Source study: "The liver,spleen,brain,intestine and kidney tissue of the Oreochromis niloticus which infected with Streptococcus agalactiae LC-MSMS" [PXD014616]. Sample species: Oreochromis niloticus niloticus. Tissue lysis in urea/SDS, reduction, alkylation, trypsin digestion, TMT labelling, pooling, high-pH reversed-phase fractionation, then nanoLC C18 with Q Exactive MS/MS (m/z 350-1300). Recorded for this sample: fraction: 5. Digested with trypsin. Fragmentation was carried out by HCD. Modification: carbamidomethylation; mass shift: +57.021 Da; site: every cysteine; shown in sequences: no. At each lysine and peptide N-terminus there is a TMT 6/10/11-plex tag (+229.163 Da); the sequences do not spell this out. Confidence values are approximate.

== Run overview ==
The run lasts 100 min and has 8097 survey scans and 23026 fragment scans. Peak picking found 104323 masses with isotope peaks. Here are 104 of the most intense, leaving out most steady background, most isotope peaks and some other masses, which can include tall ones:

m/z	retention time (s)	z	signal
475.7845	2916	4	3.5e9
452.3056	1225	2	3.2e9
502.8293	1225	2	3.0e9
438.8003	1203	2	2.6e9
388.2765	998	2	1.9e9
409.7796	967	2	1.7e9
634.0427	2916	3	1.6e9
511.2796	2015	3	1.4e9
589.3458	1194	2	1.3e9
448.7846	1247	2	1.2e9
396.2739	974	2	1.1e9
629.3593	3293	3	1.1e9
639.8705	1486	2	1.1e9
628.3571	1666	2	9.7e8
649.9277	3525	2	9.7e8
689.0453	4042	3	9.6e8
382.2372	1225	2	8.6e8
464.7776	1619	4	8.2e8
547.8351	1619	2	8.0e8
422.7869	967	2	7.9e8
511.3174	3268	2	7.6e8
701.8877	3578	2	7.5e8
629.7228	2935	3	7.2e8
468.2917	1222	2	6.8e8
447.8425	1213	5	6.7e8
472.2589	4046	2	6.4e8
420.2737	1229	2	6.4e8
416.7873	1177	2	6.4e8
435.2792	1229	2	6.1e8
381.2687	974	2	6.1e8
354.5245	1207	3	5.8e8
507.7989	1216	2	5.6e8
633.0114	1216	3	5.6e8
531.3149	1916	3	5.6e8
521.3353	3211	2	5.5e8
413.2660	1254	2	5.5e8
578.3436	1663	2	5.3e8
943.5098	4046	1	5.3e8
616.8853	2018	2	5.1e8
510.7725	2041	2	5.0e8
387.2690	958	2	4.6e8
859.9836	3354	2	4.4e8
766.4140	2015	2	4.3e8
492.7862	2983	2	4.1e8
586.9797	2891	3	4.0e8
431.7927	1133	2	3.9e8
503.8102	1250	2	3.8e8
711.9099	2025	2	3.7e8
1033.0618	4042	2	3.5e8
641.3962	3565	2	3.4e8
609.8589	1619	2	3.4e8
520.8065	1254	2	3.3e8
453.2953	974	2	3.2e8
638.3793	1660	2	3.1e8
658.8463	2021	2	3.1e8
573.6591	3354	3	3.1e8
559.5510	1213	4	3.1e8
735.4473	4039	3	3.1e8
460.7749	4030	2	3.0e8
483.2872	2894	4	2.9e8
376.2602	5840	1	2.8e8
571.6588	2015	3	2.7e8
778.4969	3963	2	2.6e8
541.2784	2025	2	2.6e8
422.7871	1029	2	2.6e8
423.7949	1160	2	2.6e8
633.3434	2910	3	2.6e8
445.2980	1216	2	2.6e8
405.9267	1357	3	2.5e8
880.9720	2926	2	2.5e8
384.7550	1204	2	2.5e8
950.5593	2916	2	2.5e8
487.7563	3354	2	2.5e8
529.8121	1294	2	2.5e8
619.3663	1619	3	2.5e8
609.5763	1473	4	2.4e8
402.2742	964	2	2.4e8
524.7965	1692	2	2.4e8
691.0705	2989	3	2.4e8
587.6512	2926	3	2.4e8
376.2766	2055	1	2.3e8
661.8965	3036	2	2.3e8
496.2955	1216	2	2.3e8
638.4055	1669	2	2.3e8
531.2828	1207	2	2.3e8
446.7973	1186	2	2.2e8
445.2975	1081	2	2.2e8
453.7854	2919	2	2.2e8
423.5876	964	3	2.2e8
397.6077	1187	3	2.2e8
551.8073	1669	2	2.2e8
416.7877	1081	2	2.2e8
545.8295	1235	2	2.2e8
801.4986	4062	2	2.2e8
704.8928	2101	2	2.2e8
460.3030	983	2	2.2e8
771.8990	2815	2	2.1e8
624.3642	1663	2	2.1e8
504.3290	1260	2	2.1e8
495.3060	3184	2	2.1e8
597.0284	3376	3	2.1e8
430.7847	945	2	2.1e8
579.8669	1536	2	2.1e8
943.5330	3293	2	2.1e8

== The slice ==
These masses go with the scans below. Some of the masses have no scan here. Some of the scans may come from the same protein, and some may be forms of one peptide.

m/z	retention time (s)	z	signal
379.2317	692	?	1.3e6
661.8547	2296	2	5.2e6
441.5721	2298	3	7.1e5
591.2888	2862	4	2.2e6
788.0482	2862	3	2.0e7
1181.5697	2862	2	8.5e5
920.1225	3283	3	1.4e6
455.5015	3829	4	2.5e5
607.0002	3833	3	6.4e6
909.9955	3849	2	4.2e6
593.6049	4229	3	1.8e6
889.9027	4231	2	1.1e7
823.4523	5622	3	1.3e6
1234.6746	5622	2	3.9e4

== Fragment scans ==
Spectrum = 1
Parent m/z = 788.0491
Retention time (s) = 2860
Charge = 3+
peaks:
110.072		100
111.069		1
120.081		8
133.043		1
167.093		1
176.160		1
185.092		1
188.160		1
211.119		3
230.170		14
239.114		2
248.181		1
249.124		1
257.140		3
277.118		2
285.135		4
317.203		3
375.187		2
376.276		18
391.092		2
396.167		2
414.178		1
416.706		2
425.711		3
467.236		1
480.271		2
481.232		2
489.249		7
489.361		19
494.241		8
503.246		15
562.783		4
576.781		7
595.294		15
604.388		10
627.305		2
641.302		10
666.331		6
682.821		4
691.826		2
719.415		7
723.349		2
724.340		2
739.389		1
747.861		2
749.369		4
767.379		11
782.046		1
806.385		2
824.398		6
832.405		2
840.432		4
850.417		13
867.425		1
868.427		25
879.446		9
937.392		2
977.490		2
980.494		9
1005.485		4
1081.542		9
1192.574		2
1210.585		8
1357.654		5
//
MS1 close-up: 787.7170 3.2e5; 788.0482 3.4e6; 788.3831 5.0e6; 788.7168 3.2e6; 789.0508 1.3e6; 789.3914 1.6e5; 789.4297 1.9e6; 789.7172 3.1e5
Proposed peptide: SYDATTHFETTCDDIK, 99%
Peak assignments: 110.072 is Imm-H; 120.081 is Imm-F; 133.043 is Imm-C(cam); 211.119 is internal TH-CO; 230.170 is intact tag; 239.114 is internal TH; 249.124 is internal FE-CO; 257.140 is internal HF-CO; 277.118 is internal FE; 285.135 is internal HF; 317.203 is b1; 376.276 is y1; 391.092 is internal CDD; 396.167 is internal HFE-H2O; 414.178 is internal HFE; 480.271 is b2; 489.361 is y2; 494.241 is b7-H2O++; 503.246 is b7++; 576.781 is b8++; 595.294 is b3; 604.388 is y3; 641.302 is b9++; 666.331 is b4; 682.821 is b10-H2O++; 691.826 is b10++; 719.415 is y4; 739.389 is a5; 747.861 is y10++; 749.369 is b5-H2O; 767.379 is b5; 782.046 is prec-H2O+++; 840.432 is a6; 850.417 is b6-H2O; 868.427 is b6; 879.446 is y5; 937.392 is b14++; 977.490 is a7; 980.494 is y6; 1005.485 is b7; 1081.542 is y7; 1192.574 is y8-H2O; 1210.585 is y8; 1357.654 is y9

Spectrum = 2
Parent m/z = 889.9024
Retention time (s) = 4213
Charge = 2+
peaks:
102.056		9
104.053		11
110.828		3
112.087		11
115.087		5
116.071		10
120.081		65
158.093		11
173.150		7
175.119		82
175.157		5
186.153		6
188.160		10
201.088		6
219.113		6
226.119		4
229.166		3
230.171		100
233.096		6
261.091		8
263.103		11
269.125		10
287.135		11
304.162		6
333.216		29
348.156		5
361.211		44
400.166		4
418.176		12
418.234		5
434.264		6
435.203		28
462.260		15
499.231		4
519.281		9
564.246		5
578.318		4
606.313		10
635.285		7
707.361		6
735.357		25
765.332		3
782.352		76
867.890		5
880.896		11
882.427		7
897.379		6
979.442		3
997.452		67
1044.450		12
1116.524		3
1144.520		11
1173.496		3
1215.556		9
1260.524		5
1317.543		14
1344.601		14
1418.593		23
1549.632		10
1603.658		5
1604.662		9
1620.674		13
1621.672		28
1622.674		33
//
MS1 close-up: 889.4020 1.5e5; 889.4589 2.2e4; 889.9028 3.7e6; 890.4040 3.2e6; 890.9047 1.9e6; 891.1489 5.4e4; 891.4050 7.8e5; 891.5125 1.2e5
Proposed peptide: MTGSEFDFAEMER, 99%
Peak assignments: 102.056 is Imm-E; 104.053 is Imm-M; 112.087 is Imm-R-NH3; 120.081 is Imm-F; 158.093 is y1-NH3; 175.119 is y1; 201.088 is internal AE; 219.113 is internal FA; 230.171 is intact tag; 233.096 is internal EM-CO; 261.091 is internal EM; 263.103 is internal FD; 287.135 is y2-NH3; 304.162 is y2; 333.216 is a1; 348.156 is internal FAE; 361.211 is b1; 418.176 is y3-NH3; 434.264 is a2; 435.203 is y3; 462.260 is b2; 519.281 is b3; 564.246 is y4; 578.318 is a4; 606.313 is b4; 635.285 is y5; 707.361 is a5; 735.357 is b5; 765.332 is y6-NH3; 782.352 is y6; 880.896 is prec-H2O++; 882.427 is b6; 897.379 is y7; 979.442 is b7-H2O; 997.452 is b7; 1044.450 is y8; 1116.524 is a8; 1144.520 is b8; 1173.496 is y9; 1215.556 is b9; 1260.524 is y10; 1317.543 is y11; 1344.601 is b10; 1418.593 is y12

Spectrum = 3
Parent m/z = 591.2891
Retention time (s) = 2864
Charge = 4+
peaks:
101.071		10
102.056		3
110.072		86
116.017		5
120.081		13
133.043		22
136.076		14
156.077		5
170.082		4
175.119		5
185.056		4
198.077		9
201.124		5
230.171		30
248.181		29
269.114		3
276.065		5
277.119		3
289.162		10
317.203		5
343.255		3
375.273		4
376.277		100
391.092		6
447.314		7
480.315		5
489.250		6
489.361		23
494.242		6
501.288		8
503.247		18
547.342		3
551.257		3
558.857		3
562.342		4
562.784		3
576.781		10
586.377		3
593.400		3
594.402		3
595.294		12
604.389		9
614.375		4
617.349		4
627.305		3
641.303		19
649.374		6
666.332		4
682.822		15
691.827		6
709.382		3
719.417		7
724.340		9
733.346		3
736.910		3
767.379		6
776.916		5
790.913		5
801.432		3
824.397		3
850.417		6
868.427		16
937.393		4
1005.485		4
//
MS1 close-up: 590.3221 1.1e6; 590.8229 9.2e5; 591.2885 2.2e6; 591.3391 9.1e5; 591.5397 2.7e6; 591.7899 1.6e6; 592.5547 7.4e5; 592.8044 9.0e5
The same neutral mass as scan 1, at another charge and at about the same time. The peaks in common include scan 1's b8++, b9++, b10++, b14++, y1, y2, y3 and y4.
Proposed peptide: SYDATTHFETTCDDIK, 99%
Peak assignments: 102.056 is Imm-E; 110.072 is Imm-H; 120.081 is Imm-F; 133.043 is Imm-C(cam); 136.076 is Imm-Y; 230.171 is intact tag; 276.065 is internal CD; 277.119 is internal FE; 317.203 is b1; 376.277 is y1; 391.092 is internal CDD; 489.361 is y2; 494.242 is b7-H2O++; 503.247 is b7++; 576.781 is b8++; 586.377 is y3-H2O; 595.294 is b3; 604.389 is y3; 641.303 is b9++; 666.332 is b4; 682.822 is b10-H2O++; 691.827 is b10++; 719.417 is y4; 733.346 is b11-H2O++; 767.379 is b5; 850.417 is b6-H2O; 868.427 is b6; 937.393 is b14++; 1005.485 is b7

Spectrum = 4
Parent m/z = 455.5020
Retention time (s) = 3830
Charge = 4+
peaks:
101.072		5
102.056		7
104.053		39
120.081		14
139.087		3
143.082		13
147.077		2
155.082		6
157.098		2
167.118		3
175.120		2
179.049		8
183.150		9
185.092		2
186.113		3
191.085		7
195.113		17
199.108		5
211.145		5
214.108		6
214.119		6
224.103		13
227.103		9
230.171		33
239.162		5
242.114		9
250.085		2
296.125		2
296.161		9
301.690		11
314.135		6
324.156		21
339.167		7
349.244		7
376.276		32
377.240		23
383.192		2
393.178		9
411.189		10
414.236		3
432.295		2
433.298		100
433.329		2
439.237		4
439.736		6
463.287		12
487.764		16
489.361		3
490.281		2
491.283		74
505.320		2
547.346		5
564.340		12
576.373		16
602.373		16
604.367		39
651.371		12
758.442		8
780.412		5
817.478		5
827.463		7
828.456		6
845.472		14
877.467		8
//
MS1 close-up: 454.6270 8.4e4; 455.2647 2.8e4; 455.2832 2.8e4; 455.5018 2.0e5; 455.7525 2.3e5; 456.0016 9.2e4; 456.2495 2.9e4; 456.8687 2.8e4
Proposed peptide: FNLPGSPPESMGK, 99%
Peak assignments: 102.056 is Imm-E; 104.053 is Imm-M; 120.081 is Imm-F; 155.082 is internal PG; 157.098 is internal SP-CO; 167.118 is internal PP-CO; 183.150 is internal LP-CO; 185.092 is internal SP; 195.113 is internal PP; 199.108 is internal PE-CO; 211.145 is internal LP; 224.103 is internal PGS-H2O; 227.103 is internal PE; 230.171 is intact tag; 242.114 is internal PGS; 296.125 is internal PES-H2O; 314.135 is internal PES; 324.156 is internal PPE; 339.167 is internal PGSP; 349.244 is a1; 376.276 is y1; 377.240 is b1; 411.189 is internal SPPE; 433.298 is y2; 439.237 is y6++; 463.287 is a2; 487.764 is y7++; 491.283 is b2; 564.340 is y3; 576.373 is a3; 604.367 is b3; 651.371 is y4; 758.442 is b5; 780.412 is y5; 817.478 is a6; 827.463 is b6-H2O; 845.472 is b6; 877.467 is y6

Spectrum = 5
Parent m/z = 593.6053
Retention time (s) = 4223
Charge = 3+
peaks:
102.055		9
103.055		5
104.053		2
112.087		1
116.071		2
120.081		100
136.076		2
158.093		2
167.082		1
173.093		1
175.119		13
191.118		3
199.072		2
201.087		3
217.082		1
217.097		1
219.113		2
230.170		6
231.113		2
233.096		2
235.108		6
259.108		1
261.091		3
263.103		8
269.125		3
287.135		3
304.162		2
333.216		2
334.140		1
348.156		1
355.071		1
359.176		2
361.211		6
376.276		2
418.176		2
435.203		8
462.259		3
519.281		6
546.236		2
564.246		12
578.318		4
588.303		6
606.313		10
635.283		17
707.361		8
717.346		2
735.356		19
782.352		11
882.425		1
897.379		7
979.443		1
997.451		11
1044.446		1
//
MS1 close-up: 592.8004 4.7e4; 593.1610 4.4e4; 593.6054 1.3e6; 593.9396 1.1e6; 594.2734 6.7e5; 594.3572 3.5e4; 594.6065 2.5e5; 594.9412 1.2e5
The same neutral mass as scan 2, at another charge and at about the same time. Recurring here: that scan's y1, y2, y3, y4, y5, y6, y7 and y8.
Proposed peptide: MTGSEFDFAEMER, 99%
Peak assignments: 102.055 is Imm-E; 104.053 is Imm-M; 112.087 is Imm-R-NH3; 120.081 is Imm-F; 158.093 is y1-NH3; 173.093 is internal AE-CO; 175.119 is y1; 191.118 is internal FA-CO; 199.072 is internal SE-H2O; 201.087 is internal AE; 217.082 is internal SE; 219.113 is internal FA; 230.170 is intact tag; 233.096 is internal EM-CO; 235.108 is internal FD-CO; 261.091 is internal EM; 263.103 is internal FD; 287.135 is y2-NH3; 304.162 is y2; 333.216 is a1; 334.140 is internal DFA; 348.156 is internal FAE; 361.211 is b1; 418.176 is y3-NH3; 435.203 is y3; 462.259 is b2; 519.281 is b3; 546.236 is y4-H2O; 564.246 is y4; 578.318 is a4; 588.303 is b4-H2O; 606.313 is b4; 635.283 is y5; 707.361 is a5; 717.346 is b5-H2O; 735.356 is b5; 782.352 is y6; 882.425 is b6; 897.379 is y7; 979.443 is b7-H2O; 997.451 is b7; 1044.446 is y8

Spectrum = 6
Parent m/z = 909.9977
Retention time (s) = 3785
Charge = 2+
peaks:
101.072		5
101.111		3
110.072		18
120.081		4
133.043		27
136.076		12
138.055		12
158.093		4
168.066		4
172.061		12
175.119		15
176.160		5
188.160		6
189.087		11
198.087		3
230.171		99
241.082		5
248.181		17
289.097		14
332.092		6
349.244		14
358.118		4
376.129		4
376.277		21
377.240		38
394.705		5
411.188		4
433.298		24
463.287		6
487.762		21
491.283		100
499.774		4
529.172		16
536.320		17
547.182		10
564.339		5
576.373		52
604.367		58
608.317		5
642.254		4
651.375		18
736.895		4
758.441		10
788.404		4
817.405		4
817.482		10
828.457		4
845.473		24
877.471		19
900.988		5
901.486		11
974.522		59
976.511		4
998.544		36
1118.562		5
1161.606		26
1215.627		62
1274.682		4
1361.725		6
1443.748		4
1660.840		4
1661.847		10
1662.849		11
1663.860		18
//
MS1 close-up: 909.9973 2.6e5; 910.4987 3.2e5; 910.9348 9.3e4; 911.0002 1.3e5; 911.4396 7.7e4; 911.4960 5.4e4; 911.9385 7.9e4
The same neutral mass as scan 4, in a different charge state. The peaks in common include that scan's b5, b6, y1, y2, y3, y4, y6 and y7++.
Proposed peptide: FNLPGSPPESMGK, 99%
Peak assignments: 120.081 is Imm-F; 230.171 is intact tag; 349.244 is a1; 376.277 is y1; 377.240 is b1; 411.188 is internal SPPE; 433.298 is y2; 463.287 is a2; 487.762 is y7++; 491.283 is b2; 564.339 is y3; 576.373 is a3; 604.367 is b3; 608.317 is y10++; 651.375 is y4; 758.441 is b5; 817.482 is a6; 845.473 is b6; 877.471 is y6; 900.988 is prec-H2O++; 901.486 is prec-NH3++; 974.522 is y7; 1215.627 is y10

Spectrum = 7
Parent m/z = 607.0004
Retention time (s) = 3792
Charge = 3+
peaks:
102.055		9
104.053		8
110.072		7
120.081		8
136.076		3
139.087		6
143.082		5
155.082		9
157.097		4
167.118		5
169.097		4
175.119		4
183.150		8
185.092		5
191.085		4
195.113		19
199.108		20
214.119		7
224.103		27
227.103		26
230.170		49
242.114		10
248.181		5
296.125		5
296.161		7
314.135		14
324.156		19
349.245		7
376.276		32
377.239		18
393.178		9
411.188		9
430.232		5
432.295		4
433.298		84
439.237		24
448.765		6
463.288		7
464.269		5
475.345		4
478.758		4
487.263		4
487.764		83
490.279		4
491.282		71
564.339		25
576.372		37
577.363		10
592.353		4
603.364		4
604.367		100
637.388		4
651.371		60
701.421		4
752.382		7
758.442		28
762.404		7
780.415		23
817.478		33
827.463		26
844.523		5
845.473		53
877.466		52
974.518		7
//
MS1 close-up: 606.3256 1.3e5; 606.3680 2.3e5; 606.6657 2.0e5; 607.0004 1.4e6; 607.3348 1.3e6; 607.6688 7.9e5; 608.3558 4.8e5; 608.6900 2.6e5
The same neutral mass as scan 4, at another charge. The peaks in common include scan 4's y1, y2, y3, y4, y5, y6, y6++ and y7++.
Proposed peptide: FNLPGSPPESMGK, 99%
Peak assignments: 102.055 is Imm-E; 104.053 is Imm-M; 120.081 is Imm-F; 155.082 is internal PG; 157.097 is internal SP-CO; 167.118 is internal PP-CO; 185.092 is internal SP; 195.113 is internal PP; 199.108 is internal PE-CO; 224.103 is internal PGS-H2O; 227.103 is internal PE; 230.170 is intact tag; 242.114 is internal PGS; 296.125 is internal PES-H2O; 314.135 is internal PES; 324.156 is internal PPE; 349.245 is a1; 376.276 is y1; 377.239 is b1; 411.188 is internal SPPE; 430.232 is y6-H2O++; 433.298 is y2; 439.237 is y6++; 463.288 is a2; 478.758 is y7-H2O++; 487.764 is y7++; 491.282 is b2; 564.339 is y3; 576.372 is a3; 604.367 is b3; 651.371 is y4; 701.421 is b4; 758.442 is b5; 762.404 is y5-H2O; 780.415 is y5; 817.478 is a6; 827.463 is b6-H2O; 845.473 is b6; 877.466 is y6; 974.518 is y7

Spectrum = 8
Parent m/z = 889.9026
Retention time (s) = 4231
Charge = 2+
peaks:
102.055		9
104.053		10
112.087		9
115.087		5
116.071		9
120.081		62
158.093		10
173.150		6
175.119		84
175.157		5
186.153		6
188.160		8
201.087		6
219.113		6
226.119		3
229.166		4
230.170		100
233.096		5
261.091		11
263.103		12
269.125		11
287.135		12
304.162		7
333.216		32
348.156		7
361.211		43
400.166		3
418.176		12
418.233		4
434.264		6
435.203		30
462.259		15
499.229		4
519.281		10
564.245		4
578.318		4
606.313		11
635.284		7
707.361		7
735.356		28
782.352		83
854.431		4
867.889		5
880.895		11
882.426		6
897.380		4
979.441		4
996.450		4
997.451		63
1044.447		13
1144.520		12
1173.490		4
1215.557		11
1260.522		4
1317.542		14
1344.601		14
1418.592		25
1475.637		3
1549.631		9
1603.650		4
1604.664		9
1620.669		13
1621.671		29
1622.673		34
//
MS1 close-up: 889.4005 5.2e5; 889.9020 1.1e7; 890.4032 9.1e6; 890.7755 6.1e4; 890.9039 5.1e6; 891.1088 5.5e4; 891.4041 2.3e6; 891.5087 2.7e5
Same precursor as scan 2 and at about the same time. Recurring here: scan 2's y5, y6, y7, y8, y9, y10, y11 and y12.
Proposed peptide: MTGSEFDFAEMER, 99%
Peak assignments: 102.055 is Imm-E; 104.053 is Imm-M; 112.087 is Imm-R-NH3; 120.081 is Imm-F; 158.093 is y1-NH3; 175.119 is y1; 201.087 is internal AE; 219.113 is internal FA; 230.170 is intact tag; 233.096 is internal EM-CO; 261.091 is internal EM; 263.103 is internal FD; 287.135 is y2-NH3; 304.162 is y2; 333.216 is a1; 348.156 is internal FAE; 361.211 is b1; 418.176 is y3-NH3; 434.264 is a2; 435.203 is y3; 462.259 is b2; 519.281 is b3; 564.245 is y4; 578.318 is a4; 606.313 is b4; 635.284 is y5; 707.361 is a5; 735.356 is b5; 782.352 is y6; 854.431 is a6; 880.895 is prec-H2O++; 882.426 is b6; 897.380 is y7; 979.441 is b7-H2O; 997.451 is b7; 1044.447 is y8; 1144.520 is b8; 1173.490 is y9; 1215.557 is b9; 1260.522 is y10; 1317.542 is y11; 1344.601 is b10; 1418.592 is y12; 1475.637 is b11

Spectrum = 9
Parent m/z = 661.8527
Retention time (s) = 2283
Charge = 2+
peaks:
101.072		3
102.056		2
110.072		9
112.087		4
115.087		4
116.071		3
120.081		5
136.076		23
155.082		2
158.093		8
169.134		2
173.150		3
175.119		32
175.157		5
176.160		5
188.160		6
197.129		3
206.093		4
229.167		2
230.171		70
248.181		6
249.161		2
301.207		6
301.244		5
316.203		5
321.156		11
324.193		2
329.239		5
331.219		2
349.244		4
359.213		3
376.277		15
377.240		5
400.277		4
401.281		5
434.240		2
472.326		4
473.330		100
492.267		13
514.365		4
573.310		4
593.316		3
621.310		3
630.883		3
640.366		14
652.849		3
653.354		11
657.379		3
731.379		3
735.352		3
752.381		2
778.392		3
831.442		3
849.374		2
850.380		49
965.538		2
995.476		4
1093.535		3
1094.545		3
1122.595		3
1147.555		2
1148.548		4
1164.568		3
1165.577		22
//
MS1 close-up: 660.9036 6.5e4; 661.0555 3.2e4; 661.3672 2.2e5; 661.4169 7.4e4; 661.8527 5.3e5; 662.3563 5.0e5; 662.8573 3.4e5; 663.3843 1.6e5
Proposed peptide: FDENDPK, 99%
Peak assignments: 102.056 is Imm-E; 120.081 is Imm-F; 230.171 is intact tag; 349.244 is a1; 376.277 is y1; 377.240 is b1; 473.330 is y2; 492.267 is b2; 593.316 is a3; 621.310 is b3; 652.849 is prec-H2O++; 735.352 is b4; 831.442 is y5; 850.380 is b5

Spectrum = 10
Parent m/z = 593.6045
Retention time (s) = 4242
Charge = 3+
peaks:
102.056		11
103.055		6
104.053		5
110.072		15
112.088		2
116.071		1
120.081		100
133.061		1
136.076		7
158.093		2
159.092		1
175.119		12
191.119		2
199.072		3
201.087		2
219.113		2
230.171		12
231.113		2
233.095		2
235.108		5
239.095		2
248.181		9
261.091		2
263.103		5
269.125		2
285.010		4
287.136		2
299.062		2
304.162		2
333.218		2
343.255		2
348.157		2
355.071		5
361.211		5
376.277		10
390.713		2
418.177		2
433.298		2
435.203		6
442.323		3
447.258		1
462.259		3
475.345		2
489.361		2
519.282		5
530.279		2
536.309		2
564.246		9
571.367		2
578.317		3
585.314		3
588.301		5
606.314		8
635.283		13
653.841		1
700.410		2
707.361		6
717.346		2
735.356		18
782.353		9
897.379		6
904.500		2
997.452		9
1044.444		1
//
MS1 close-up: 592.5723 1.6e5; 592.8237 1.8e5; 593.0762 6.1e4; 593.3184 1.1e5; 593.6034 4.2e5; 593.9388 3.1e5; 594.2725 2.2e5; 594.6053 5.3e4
The same neutral mass as scan 8, at another charge and at about the same time. The peaks in common include that scan's y1, y2, y3, y4, y5, y6, y7 and y8.
Proposed peptide: MTGSEFDFAEMER, 99%
Peak assignments: 102.056 is Imm-E; 104.053 is Imm-M; 112.088 is Imm-R-NH3; 120.081 is Imm-F; 158.093 is y1-NH3; 175.119 is y1; 191.119 is internal FA-CO; 201.087 is internal AE; 219.113 is internal FA; 230.171 is intact tag; 233.095 is internal EM-CO; 235.108 is internal FD-CO; 261.091 is internal EM; 263.103 is internal FD; 287.136 is y2-NH3; 304.162 is y2; 333.218 is a1; 348.157 is internal FAE; 361.211 is b1; 418.177 is y3-NH3; 435.203 is y3; 462.259 is b2; 519.282 is b3; 564.246 is y4; 578.317 is a4; 588.301 is b4-H2O; 606.314 is b4; 635.283 is y5; 707.361 is a5; 717.346 is b5-H2O; 735.356 is b5; 782.353 is y6; 897.379 is y7; 997.452 is b7; 1044.444 is y8

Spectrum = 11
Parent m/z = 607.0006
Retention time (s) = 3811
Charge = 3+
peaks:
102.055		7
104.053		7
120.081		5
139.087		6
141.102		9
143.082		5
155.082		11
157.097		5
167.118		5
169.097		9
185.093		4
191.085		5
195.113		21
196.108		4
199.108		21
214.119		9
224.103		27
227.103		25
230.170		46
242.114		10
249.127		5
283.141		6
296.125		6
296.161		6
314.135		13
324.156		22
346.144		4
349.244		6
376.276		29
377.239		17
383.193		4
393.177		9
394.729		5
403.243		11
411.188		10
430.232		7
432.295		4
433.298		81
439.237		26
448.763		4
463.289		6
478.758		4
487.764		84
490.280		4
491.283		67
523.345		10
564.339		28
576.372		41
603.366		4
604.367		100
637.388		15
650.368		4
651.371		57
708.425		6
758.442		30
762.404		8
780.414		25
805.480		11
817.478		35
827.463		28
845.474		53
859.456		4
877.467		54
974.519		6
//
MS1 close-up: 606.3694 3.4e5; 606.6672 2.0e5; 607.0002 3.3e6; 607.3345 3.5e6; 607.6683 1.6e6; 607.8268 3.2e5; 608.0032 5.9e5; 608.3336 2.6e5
Same precursor as scan 7 and at about the same time. Recurring here: that scan's y2, y3, y4, y5, y6, y6++, y7 and y7++.
Proposed peptide: FNLPGSPPESMGK, 99%
Peak assignments: 102.055 is Imm-E; 104.053 is Imm-M; 120.081 is Imm-F; 155.082 is internal PG; 157.097 is internal SP-CO; 167.118 is internal PP-CO; 185.093 is internal SP; 195.113 is internal PP; 199.108 is internal PE-CO; 224.103 is internal PGS-H2O; 227.103 is internal PE; 230.170 is intact tag; 242.114 is internal PGS; 296.125 is internal PES-H2O; 314.135 is internal PES; 324.156 is internal PPE; 349.244 is a1; 376.276 is y1; 377.239 is b1; 411.188 is internal SPPE; 430.232 is y6-H2O++; 433.298 is y2; 439.237 is y6++; 463.289 is a2; 478.758 is y7-H2O++; 487.764 is y7++; 491.283 is b2; 564.339 is y3; 576.372 is a3; 604.367 is b3; 651.371 is y4; 758.442 is b5; 762.404 is y5-H2O; 780.414 is y5; 817.478 is a6; 827.463 is b6-H2O; 845.474 is b6; 859.456 is y6-H2O; 877.467 is y6; 974.519 is y7

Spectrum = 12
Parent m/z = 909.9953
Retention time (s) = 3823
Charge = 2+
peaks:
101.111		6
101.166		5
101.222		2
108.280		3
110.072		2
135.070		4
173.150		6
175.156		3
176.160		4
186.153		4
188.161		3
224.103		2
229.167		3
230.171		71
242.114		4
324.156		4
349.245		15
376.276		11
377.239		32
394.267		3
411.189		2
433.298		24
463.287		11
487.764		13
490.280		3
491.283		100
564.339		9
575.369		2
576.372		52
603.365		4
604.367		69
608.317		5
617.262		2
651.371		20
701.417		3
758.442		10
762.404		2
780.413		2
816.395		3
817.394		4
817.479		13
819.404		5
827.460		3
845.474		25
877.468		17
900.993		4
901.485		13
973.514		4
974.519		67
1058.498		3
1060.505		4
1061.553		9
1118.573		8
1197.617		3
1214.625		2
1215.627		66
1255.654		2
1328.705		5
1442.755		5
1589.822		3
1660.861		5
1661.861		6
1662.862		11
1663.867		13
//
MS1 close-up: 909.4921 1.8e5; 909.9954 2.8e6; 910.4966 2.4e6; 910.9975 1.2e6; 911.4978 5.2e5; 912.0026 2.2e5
Same neutral mass as scan 4, in a different charge state and at about the same time. The peaks in common include scan 4's b6, y1, y2, y3, y4, y5, y6 and y7++.
Proposed peptide: FNLPGSPPESMGK, 99%
Peak assignments: 224.103 is internal PGS-H2O; 230.171 is intact tag; 242.114 is internal PGS; 324.156 is internal PPE; 349.245 is a1; 376.276 is y1; 377.239 is b1; 411.189 is internal SPPE; 433.298 is y2; 463.287 is a2; 487.764 is y7++; 491.283 is b2; 564.339 is y3; 576.372 is a3; 604.367 is b3; 608.317 is y10++; 651.371 is y4; 701.417 is b4; 758.442 is b5; 762.404 is y5-H2O; 780.413 is y5; 817.479 is a6; 827.460 is b6-H2O; 845.474 is b6; 877.468 is y6; 900.993 is prec-H2O++; 901.485 is prec-NH3++; 974.519 is y7; 1061.553 is y8; 1118.573 is y9; 1197.617 is y10-H2O; 1215.627 is y10; 1255.654 is b10; 1328.705 is y11; 1442.755 is y12

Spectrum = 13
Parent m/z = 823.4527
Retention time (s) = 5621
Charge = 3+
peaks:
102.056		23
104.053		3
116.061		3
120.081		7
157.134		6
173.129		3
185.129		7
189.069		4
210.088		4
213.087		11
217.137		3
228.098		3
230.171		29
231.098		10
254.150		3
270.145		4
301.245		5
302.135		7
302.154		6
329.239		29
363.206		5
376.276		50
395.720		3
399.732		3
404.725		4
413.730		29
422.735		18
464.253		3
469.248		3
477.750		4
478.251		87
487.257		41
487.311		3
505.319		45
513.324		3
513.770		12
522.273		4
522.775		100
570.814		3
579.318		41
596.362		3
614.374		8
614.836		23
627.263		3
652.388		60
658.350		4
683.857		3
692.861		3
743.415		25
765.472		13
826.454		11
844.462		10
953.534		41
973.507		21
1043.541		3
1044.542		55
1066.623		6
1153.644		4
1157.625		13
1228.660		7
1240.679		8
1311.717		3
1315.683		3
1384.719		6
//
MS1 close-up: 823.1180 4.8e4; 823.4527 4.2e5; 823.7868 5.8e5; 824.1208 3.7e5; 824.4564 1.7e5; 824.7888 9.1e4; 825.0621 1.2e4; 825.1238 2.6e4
Proposed peptide: VPSTETEALASSLMGLFEK, 99%
Peak assignments: 102.056 is Imm-E; 104.053 is Imm-M; 120.081 is Imm-F; 157.134 is internal AL-CO; 185.129 is internal AL; 189.069 is internal MG; 213.087 is internal TE-H2O; 230.171 is intact tag; 231.098 is internal TE; 301.245 is a1; 302.135 is internal TEA; 302.154 is internal LMG; 329.239 is b1; 376.276 is y1; 487.311 is y2-H2O; 505.319 is y2; 513.324 is b3; 596.362 is b4-H2O; 614.374 is b4; 652.388 is y3; 743.415 is b5; 765.472 is y4; 826.454 is b6-H2O; 844.462 is b6; 953.534 is y6; 973.507 is b7; 1044.542 is b8; 1066.623 is y7; 1153.644 is y8; 1157.625 is b9; 1228.660 is b10; 1240.679 is y9; 1311.717 is y10; 1384.719 is b12-H2O

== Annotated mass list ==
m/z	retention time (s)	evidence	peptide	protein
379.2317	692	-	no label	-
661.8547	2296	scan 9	FDENDPK	GDI2
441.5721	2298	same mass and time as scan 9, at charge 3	FDENDPK	GDI2
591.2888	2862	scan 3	SYDATTHFETTCDDIK	GDI2
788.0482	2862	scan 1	SYDATTHFETTCDDIK	GDI2
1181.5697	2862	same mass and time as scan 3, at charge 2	SYDATTHFETTCDDIK	GDI2
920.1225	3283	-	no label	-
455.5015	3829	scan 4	FNLPGSPPESMGK	GDI2
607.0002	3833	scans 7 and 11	FNLPGSPPESMGK	GDI2
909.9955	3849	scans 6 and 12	FNLPGSPPESMGK	GDI2
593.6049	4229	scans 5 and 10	MTGSEFDFAEMER	GDI2
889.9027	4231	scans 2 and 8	MTGSEFDFAEMER	GDI2
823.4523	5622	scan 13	VPSTETEALASSLMGLFEK	GDI2
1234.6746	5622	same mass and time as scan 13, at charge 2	VPSTETEALASSLMGLFEK	GDI2

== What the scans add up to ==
- Scans 1, 2, 3, 4, 5, 6, 7, 8, 9, 10, 11, 12 and 13: 5 peptides of Rab GDP dissociation inhibitor (GDI2, A0A669EVR0). These scans cover residues 56-68, 119-137, 150-156, 403-418 and 424-436 of its 447 residues.